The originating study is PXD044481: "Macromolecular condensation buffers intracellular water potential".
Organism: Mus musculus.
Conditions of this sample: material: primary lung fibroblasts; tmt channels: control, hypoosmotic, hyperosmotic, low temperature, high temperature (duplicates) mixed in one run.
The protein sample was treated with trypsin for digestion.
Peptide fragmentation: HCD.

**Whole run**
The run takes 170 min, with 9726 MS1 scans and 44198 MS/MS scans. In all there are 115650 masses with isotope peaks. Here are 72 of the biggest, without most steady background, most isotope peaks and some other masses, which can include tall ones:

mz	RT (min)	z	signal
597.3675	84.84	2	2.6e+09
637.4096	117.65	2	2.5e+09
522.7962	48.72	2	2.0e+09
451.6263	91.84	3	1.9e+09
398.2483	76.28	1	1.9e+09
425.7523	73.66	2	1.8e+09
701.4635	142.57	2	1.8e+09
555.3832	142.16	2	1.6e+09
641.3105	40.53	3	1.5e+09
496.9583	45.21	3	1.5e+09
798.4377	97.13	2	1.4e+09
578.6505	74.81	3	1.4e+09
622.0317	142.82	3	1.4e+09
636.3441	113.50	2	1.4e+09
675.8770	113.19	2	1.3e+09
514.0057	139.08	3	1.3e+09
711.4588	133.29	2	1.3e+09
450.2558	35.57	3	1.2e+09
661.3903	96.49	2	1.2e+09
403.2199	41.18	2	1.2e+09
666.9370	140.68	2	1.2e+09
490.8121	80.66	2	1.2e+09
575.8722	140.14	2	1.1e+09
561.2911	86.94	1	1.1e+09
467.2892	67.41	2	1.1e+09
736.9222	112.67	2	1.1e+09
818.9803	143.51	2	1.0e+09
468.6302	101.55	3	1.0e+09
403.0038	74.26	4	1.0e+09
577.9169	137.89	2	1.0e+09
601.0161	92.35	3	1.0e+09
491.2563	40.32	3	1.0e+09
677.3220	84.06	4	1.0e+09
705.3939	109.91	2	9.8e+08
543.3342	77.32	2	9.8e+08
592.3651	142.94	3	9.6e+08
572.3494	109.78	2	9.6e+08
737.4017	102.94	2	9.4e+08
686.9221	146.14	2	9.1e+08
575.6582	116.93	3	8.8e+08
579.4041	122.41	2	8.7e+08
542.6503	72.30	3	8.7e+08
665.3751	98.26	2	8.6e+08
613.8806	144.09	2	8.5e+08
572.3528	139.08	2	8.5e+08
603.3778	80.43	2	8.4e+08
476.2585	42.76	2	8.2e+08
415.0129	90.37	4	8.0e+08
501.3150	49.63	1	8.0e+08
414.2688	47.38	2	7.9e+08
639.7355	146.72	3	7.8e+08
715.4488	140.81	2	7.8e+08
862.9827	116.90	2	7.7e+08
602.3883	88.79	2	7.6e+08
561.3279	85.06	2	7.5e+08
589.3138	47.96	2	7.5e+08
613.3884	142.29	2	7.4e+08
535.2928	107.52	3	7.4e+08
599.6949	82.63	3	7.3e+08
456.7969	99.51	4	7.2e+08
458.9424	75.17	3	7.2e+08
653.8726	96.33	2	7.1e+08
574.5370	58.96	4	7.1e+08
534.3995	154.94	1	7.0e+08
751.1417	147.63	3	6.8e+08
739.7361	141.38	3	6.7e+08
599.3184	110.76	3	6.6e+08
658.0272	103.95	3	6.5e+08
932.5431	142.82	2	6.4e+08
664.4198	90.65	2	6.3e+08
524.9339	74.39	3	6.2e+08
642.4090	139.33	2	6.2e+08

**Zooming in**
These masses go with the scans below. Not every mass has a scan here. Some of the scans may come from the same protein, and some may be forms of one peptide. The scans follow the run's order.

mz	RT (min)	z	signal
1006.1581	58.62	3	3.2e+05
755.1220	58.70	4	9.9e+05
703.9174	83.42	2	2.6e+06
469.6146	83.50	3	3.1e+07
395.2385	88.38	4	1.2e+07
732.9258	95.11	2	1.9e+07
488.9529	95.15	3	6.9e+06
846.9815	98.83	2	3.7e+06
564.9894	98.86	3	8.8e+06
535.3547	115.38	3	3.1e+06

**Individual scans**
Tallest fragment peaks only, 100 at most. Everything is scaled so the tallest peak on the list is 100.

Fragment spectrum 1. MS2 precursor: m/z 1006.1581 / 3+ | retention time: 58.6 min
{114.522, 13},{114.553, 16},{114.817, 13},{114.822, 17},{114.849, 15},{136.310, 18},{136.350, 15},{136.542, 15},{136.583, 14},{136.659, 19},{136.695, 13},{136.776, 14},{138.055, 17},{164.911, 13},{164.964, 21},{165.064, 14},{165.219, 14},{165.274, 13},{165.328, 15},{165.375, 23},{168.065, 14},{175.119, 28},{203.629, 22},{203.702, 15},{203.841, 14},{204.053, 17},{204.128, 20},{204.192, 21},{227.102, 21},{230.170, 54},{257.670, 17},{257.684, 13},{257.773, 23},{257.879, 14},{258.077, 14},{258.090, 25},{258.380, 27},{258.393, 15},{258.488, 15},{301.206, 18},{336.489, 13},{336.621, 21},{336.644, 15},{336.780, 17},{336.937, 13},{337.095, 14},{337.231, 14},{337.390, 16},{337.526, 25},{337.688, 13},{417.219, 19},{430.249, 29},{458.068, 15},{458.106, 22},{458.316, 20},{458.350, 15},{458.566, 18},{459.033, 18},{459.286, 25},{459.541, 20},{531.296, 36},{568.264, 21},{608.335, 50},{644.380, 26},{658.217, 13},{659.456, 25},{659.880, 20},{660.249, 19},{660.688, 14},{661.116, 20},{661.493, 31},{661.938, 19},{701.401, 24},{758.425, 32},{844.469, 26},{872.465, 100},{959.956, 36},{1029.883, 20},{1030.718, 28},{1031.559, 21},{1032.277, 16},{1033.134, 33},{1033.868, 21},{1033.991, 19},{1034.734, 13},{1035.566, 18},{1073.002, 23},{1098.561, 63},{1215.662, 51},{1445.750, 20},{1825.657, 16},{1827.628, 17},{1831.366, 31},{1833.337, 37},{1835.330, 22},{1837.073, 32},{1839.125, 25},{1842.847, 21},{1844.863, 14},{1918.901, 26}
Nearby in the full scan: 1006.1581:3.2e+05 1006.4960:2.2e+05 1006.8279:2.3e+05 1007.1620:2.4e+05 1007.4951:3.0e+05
Peak annotations: 175.119 y1; 230.170 intact tag; 301.206 b1; 417.219 y3; 430.249 b2; 531.296 b3; 608.335 y8++; 644.380 b4; 701.401 b5; 758.425 b6; 844.469 a7; 872.465 b7; 959.956 y14++; 1073.002 y16++; 1098.561 b9; 1215.662 y8; 1445.750 y10; 1918.901 y14
Likeliest peptide: (tmt)-AETLGGNPEPC(cam)SETEPSQK(tmt)ENQR (almost certain, 99%)

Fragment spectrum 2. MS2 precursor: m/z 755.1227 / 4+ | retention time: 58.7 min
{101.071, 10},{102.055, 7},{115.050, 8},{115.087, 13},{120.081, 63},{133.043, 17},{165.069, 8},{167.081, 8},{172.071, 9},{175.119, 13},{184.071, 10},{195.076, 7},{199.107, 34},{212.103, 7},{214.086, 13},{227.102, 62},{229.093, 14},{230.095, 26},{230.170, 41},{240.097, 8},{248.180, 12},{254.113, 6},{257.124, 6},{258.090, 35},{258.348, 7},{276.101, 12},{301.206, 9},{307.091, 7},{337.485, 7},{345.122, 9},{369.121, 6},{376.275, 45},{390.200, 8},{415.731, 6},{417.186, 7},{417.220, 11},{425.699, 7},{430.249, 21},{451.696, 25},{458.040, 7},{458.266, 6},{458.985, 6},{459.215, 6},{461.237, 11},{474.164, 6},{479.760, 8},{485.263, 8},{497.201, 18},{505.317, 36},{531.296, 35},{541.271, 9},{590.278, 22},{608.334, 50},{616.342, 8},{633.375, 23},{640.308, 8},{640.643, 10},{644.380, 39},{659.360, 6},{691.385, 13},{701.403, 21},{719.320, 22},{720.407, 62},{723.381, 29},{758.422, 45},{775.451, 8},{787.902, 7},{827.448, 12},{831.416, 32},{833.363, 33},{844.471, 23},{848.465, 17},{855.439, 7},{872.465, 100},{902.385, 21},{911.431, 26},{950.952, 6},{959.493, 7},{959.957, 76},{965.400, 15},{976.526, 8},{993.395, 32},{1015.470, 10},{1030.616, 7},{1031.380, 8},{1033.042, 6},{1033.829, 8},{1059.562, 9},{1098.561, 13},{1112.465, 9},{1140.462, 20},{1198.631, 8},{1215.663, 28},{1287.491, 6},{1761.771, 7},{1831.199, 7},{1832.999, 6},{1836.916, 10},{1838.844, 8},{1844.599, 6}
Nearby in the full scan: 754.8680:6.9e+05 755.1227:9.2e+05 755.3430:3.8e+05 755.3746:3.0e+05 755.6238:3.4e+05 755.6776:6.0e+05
Peak annotations: 101.071 imm. Q; 102.055 imm. E; 133.043 imm. C(cam); 175.119 y1; 229.093 GGN internal; 230.170 intact tag; 301.206 b1; 345.122 PC(cam)S internal; 417.220 y3; 430.249 b2; 474.164 EPC(cam)S internal; 531.296 b3; 608.334 y8++; 640.308 y14+++; 640.643 y14+++ iso1; 644.380 b4; 701.403 b5; 723.381 y10++; 758.422 b6; 787.902 y11++; 831.416 y12++; 844.471 a7; 855.439 b7-NH3; 872.465 b7; 911.431 y13++; 950.952 y14-H2O++; 959.957 y14++; 1015.470 y15-H2O++; 1098.561 b9; 1198.631 y8-NH3; 1215.663 y8
Likeliest peptide: (tmt)-AETLGGNPEPC(cam)SETEPSQK(tmt)ENQR selected as M+1 (almost certain, 99%)

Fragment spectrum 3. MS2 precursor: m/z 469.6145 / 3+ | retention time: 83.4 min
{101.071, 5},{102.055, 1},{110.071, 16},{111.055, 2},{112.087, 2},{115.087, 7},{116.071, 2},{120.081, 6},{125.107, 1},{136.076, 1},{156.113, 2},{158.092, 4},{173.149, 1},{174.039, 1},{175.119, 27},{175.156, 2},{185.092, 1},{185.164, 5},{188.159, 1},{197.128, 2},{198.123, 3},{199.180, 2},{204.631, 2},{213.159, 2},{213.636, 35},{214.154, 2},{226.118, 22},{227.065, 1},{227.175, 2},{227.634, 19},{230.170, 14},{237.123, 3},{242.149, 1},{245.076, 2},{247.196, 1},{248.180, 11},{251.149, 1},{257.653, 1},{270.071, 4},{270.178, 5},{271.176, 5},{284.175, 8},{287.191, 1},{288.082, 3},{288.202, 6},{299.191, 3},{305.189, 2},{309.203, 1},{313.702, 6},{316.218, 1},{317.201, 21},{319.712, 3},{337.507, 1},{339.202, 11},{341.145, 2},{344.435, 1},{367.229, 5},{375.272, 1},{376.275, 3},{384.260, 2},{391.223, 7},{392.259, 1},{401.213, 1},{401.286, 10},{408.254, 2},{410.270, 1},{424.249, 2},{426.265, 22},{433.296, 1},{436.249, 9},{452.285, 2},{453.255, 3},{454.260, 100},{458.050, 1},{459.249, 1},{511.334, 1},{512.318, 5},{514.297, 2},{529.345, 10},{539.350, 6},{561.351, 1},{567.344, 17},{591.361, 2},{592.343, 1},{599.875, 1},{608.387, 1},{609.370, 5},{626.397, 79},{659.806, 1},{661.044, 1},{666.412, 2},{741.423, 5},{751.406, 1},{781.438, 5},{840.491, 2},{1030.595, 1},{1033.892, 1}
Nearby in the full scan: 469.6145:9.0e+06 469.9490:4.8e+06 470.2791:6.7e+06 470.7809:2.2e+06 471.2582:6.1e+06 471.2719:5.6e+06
Peak annotations: 101.071 imm. Q; 110.071 imm. H; 112.087 imm. R-NH3; 158.092 y1-NH3; 175.119 y1; 185.164 LV-CO internal; 198.123 PQ-CO internal; 199.180 IL-CO internal; 213.159 LV internal; 214.154 QI-CO internal; 226.118 PQ internal; 227.175 IL internal; 227.634 b2++; 230.170 intact tag; 242.149 QI internal; 251.149 HL internal; 271.176 y2-NH3; 284.175 b3++; 288.202 y2; 305.189 y5-NH3++; 313.702 y5++; 317.201 b1; 339.202 PQI internal; 341.145 DPQ internal; 384.260 y3-NH3; 391.223 b5++; 401.286 y3; 426.265 a2; 436.249 b2-H2O; 452.285 PQIL internal; 454.260 b2; 511.334 y4-H2O; 512.318 y4-NH3; 529.345 y4; 539.350 a3; 567.344 b3; 609.370 y5-NH3; 626.397 y5; 666.412 b4; 741.423 y6; 781.438 b5; 840.491 y7
Likeliest peptide: (tmt)-SHLVDPQILR (almost certain, 99%)

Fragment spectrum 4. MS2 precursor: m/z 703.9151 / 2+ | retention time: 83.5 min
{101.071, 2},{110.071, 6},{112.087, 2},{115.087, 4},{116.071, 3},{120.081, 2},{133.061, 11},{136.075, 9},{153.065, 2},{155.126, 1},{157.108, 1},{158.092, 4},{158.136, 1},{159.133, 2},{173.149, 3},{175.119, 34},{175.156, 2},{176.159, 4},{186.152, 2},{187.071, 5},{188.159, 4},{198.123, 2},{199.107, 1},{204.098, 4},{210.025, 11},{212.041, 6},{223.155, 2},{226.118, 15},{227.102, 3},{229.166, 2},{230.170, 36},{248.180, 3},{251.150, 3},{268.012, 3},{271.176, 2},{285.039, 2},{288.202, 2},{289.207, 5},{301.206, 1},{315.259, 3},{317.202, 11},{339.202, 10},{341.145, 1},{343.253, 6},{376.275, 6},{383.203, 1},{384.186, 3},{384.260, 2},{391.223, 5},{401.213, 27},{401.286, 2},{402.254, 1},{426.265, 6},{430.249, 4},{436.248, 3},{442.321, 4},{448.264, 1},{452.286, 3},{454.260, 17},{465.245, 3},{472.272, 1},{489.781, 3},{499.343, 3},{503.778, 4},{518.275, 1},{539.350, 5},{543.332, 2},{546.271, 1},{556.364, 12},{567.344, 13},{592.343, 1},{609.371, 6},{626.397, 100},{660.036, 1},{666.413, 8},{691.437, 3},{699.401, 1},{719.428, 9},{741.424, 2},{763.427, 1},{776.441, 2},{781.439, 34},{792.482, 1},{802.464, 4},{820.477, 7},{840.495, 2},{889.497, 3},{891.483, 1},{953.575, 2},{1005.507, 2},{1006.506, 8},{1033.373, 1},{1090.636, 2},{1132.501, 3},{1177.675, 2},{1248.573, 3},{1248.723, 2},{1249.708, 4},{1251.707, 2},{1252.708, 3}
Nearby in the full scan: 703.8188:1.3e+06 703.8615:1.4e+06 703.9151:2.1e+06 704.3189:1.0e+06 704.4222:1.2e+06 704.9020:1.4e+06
The same neutral mass as scan 3, in a different charge state and at about the same time. Recurring here: that scan's b5, b5++, y1, y2, y3, y5, y6 and y7.
Peak annotations: 101.071 imm. Q; 110.071 imm. H; 112.087 imm. R-NH3; 157.108 y1-H2O; 158.092 y1-NH3; 175.119 y1; 198.123 PQ-CO internal; 223.155 HL-CO internal; 226.118 PQ internal; 230.170 intact tag; 251.150 HL internal; 271.176 y2-NH3; 288.202 y2; 289.207 a1; 317.202 b1; 339.202 PQI internal; 341.145 DPQ internal; 384.260 y3-NH3; 391.223 b5++; 401.286 y3; 426.265 a2; 436.248 b2-H2O; 452.286 PQIL internal; 454.260 b2; 465.245 HLVD internal; 503.778 b7++; 539.350 a3; 567.344 b3; 609.371 y5-NH3; 626.397 y5; 666.413 b4; 741.424 y6; 763.427 b5-H2O; 781.439 b5; 840.495 y7; 953.575 y8; 1090.636 y9
Likeliest peptide: (tmt)-SHLVDPQILR (highly likely, 90%)

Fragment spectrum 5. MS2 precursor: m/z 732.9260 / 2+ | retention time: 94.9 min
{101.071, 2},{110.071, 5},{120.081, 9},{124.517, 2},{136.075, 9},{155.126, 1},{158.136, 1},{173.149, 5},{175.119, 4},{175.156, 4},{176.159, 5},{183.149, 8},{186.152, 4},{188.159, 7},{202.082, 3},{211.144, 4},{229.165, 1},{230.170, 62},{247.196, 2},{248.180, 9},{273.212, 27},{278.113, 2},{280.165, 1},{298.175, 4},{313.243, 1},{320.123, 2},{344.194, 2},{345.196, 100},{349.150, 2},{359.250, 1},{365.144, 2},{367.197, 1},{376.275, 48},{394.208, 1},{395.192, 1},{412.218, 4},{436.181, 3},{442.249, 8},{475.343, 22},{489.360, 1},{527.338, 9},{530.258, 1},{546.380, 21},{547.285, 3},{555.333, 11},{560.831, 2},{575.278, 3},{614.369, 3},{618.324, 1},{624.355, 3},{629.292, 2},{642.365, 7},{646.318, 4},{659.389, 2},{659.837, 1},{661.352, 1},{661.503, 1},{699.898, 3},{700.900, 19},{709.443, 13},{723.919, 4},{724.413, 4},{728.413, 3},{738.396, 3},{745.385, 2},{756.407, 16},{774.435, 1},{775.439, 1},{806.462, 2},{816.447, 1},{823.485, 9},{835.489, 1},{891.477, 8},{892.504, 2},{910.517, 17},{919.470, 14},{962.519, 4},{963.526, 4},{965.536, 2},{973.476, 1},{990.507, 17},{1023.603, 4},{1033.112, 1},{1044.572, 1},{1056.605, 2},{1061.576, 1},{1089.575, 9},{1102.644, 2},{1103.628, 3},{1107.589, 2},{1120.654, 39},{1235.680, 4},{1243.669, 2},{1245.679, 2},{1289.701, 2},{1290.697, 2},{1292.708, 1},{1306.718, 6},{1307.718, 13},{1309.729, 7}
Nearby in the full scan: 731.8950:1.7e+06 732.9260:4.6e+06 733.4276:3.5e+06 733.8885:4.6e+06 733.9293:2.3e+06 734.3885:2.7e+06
Peak annotations: 136.075 imm. Y; 183.149 PL-CO internal; 202.082 SN internal; 211.144 PL internal; 230.170 intact tag; 278.113 NY internal; 280.165 PLS-H2O internal; 298.175 PLS internal; 345.196 b1; 349.150 NYA internal; 359.250 y1-NH3; 365.144 SNY internal; 376.275 y1; 412.218 PLSN internal; 436.181 SNYA internal; 442.249 b2; 475.343 y2; 527.338 a3; 546.380 y3; 555.333 b3; 560.831 y8++; 575.278 PLSNY internal; 614.369 a4; 624.355 b4-H2O; 642.365 b4; 646.318 PLSNYA internal; 709.443 y4; 723.919 p-H2O++; 724.413 p-NH3++; 728.413 a5; 738.396 b5-H2O; 756.407 b5; 806.462 y5-NH3; 823.485 y5; 891.477 a6; 892.504 y6-H2O; 910.517 y6; 919.470 b6; 973.476 b7-NH3; 990.507 b7; 1023.603 y7; 1061.576 a8; 1089.575 b8; 1102.644 y8-H2O; 1103.628 y8-NH3; 1120.654 y8
Likeliest peptide: (tmt)-DPLSNYAVK(tmt) (almost certain, 99%)

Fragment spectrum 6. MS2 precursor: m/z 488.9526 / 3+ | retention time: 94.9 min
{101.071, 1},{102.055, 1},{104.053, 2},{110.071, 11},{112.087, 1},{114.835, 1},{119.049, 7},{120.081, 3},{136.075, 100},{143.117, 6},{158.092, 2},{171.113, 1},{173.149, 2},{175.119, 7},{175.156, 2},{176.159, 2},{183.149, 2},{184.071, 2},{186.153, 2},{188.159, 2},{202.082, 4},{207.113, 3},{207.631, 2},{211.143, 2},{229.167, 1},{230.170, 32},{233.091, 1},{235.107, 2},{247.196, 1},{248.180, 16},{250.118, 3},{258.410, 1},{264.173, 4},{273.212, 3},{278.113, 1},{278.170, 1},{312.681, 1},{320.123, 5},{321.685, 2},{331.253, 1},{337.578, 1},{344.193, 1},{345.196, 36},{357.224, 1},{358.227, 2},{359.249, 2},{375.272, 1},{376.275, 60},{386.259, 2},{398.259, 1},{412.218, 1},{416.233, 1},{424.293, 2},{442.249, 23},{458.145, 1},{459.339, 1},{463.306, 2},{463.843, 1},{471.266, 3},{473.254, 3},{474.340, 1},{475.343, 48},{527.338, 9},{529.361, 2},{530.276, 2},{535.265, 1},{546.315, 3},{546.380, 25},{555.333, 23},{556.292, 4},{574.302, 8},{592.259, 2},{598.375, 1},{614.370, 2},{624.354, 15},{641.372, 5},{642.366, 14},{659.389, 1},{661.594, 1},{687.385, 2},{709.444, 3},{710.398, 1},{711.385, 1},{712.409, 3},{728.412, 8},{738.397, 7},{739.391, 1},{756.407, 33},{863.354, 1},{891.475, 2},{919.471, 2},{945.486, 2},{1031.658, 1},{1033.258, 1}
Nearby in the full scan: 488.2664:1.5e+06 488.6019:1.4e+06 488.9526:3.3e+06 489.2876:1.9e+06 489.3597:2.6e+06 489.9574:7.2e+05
The same neutral mass as scan 5, at another charge and at about the same time. The peaks in common include that scan's b3, b4, b5, b6, y1, y2, y3 and y4.
Peak annotations: 136.075 imm. Y; 143.117 AV-CO internal; 171.113 AV internal; 183.149 PL-CO internal; 184.071 SN-H2O internal; 202.082 SN internal; 207.113 YA-CO internal; 211.143 PL internal; 230.170 intact tag; 235.107 YA internal; 250.118 NY-CO internal; 278.113 NY internal; 345.196 b1; 359.249 y1-NH3; 376.275 y1; 412.218 PLSN internal; 442.249 b2; 475.343 y2; 527.338 a3; 546.380 y3; 555.333 b3; 614.370 a4; 624.354 b4-H2O; 642.366 b4; 709.444 y4; 728.412 a5; 738.397 b5-H2O; 756.407 b5; 891.475 a6; 919.471 b6
Likeliest peptide: (tmt)-DPLSNYAVK(tmt) (almost certain, 99%)

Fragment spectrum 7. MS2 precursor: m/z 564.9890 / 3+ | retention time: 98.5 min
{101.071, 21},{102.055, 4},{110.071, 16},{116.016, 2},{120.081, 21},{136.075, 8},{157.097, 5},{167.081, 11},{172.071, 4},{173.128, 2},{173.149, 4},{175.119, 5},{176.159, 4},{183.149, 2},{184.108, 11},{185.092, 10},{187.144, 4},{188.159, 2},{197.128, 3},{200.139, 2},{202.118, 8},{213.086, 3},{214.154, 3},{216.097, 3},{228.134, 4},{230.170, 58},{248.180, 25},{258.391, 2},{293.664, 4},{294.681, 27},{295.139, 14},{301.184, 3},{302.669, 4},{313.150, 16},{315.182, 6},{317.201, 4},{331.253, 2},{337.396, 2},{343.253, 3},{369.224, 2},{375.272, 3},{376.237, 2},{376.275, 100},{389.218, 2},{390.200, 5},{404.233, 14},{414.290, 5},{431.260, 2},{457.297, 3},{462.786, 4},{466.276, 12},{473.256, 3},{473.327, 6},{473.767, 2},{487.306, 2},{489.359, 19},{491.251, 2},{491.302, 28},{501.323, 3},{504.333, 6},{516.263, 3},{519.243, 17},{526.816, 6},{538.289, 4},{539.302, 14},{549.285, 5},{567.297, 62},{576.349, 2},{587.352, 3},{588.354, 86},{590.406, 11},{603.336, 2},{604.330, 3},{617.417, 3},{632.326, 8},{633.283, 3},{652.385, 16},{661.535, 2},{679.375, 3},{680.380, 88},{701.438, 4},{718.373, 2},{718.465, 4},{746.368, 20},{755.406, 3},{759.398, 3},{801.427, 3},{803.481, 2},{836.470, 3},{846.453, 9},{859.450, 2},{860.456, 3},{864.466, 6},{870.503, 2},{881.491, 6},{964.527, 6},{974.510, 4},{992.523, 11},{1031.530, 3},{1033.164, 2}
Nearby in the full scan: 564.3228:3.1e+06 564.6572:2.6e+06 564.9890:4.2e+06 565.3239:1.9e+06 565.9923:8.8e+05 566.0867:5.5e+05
Peak annotations: 101.071 imm. Q; 136.075 imm. Y; 157.097 PS-CO internal; 167.081 PS-H2O internal; 185.092 PS internal; 213.086 PD internal; 216.097 SQ internal; 230.170 intact tag; 294.681 y3++; 295.139 PSQ-H2O internal; 313.150 PSQ internal; 317.201 b1; 376.237 a2; 376.275 y1; 404.233 b2; 491.302 y2; 539.302 a3; 549.285 b3-H2O; 567.297 b3; 588.354 y3; 652.385 a4; 680.380 b4; 701.438 y4; 836.470 a6; 846.453 b6-H2O; 864.466 b6; 964.527 a7; 974.510 b7-H2O; 992.523 b7
Likeliest peptide: (tmt)-SSYLPSQIPDK(tmt) (almost certain, 99%)

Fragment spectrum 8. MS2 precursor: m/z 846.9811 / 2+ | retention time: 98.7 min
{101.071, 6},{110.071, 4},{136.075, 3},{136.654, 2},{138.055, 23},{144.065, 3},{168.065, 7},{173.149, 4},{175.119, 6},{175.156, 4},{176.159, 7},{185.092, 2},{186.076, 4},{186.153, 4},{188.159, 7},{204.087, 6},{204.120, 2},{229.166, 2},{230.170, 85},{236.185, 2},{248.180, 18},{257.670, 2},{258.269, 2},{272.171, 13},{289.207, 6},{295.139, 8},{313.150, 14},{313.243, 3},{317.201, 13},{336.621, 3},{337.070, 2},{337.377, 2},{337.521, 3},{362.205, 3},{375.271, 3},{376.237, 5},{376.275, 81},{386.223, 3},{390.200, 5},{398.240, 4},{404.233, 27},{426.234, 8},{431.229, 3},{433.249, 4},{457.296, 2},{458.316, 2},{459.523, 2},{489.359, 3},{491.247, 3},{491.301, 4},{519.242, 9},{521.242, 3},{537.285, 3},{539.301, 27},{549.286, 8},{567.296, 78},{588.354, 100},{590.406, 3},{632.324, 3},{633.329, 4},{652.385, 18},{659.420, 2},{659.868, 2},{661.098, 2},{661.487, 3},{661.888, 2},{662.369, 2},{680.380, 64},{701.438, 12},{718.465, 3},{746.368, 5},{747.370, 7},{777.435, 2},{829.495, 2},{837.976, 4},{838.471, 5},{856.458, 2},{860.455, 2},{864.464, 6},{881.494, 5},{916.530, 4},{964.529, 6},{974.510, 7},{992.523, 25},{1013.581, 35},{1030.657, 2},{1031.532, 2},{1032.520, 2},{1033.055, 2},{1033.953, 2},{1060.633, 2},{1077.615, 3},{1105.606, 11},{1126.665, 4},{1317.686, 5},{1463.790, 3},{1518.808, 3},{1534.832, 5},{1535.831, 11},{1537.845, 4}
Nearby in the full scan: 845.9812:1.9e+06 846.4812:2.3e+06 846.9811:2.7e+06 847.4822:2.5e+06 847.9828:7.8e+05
Same neutral mass as scan 7, in a different charge state and at about the same time. Shared peaks include that scan's b3, b4, b6, b7, y1, y2, y3 and y4.
Peak annotations: 101.071 imm. Q; 136.075 imm. Y; 185.092 PS internal; 230.170 intact tag; 289.207 a1; 295.139 PSQ-H2O internal; 313.150 PSQ internal; 317.201 b1; 376.237 a2; 376.275 y1; 386.223 b2-H2O; 404.233 b2; 426.234 LPSQ internal; 491.301 y2; 539.301 a3; 549.286 b3-H2O; 567.296 b3; 588.354 y3; 652.385 a4; 662.369 b4-H2O; 680.380 b4; 701.438 y4; 777.435 b5; 829.495 y5; 837.976 p-H2O++; 838.471 p-NH3++; 864.464 b6; 916.530 y6; 964.529 a7; 974.510 b7-H2O; 992.523 b7; 1013.581 y7; 1077.615 a8; 1105.606 b8; 1126.665 y8; 1317.686 b10
Likeliest peptide: (tmt)-SSYLPSQIPDK(tmt) (almost certain, 99%)

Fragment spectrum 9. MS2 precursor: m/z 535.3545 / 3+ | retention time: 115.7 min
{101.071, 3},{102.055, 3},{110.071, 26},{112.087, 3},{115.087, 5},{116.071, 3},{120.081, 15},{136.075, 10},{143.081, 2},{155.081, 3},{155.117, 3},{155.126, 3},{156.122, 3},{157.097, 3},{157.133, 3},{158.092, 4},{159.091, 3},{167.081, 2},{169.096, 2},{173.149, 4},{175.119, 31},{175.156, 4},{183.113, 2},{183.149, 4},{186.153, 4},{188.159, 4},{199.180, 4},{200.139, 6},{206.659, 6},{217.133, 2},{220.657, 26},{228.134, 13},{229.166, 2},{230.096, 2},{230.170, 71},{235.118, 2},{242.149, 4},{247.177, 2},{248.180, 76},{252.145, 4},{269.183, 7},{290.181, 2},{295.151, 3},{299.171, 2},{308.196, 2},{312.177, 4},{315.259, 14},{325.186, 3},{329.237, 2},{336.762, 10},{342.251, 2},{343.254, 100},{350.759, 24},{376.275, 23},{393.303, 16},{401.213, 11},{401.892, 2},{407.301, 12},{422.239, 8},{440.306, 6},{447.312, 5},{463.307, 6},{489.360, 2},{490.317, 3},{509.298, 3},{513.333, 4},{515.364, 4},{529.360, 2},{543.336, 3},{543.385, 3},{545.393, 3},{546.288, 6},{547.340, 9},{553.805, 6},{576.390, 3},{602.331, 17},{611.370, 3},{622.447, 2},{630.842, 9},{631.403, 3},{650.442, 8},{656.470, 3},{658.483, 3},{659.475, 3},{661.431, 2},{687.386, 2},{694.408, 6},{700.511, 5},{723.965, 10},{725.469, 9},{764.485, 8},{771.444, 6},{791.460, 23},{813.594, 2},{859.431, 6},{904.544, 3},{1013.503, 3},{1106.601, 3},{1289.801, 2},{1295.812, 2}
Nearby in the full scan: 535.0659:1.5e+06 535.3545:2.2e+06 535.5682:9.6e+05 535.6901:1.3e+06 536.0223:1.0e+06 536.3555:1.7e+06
Peak annotations: 120.081 imm. F; 230.170 intact tag; 315.259 a1; 343.254 b1; 350.759 b2++; 376.275 y1; 407.301 b3++; 447.312 b4-NH3++; 490.317 y2; 529.360 b5++; 547.340 y3; 631.403 y7++; 694.408 y4; 700.511 b2; 791.460 y5; 813.594 b3; 904.544 y6
Likeliest peptide: (tmt)-LK(tmt)IPFGNK(tmt) (almost certain, 99%)

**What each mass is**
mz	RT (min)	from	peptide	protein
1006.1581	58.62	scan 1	(tmt)-AETLGGNPEPC(cam)SETEPSQK(tmt)ENQR	Peak1
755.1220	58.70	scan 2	(tmt)-AETLGGNPEPC(cam)SETEPSQK(tmt)ENQR selected as M+1	Peak1
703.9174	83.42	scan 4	(tmt)-SHLVDPQILR	Peak1
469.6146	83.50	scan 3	(tmt)-SHLVDPQILR	Peak1
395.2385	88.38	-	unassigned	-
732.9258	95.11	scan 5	(tmt)-DPLSNYAVK(tmt)	Peak1
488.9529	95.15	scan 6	(tmt)-DPLSNYAVK(tmt)	Peak1
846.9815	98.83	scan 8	(tmt)-SSYLPSQIPDK(tmt)	Peak1
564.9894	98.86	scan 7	(tmt)-SSYLPSQIPDK(tmt)	Peak1
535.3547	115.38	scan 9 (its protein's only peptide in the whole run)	(tmt)-LK(tmt)IPFGNK(tmt)	Tex30 (rests on one peptide)

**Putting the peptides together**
- Scans 1, 2, 3, 4, 5, 6, 7 and 8: 4 peptides of Inactive tyrosine-protein kinase PEAK1 (Peak1, Q69Z38). These scans cover residues 1026-1036, 1340-1348, 1416-1438 and 1552-1561 of its 1735 residues.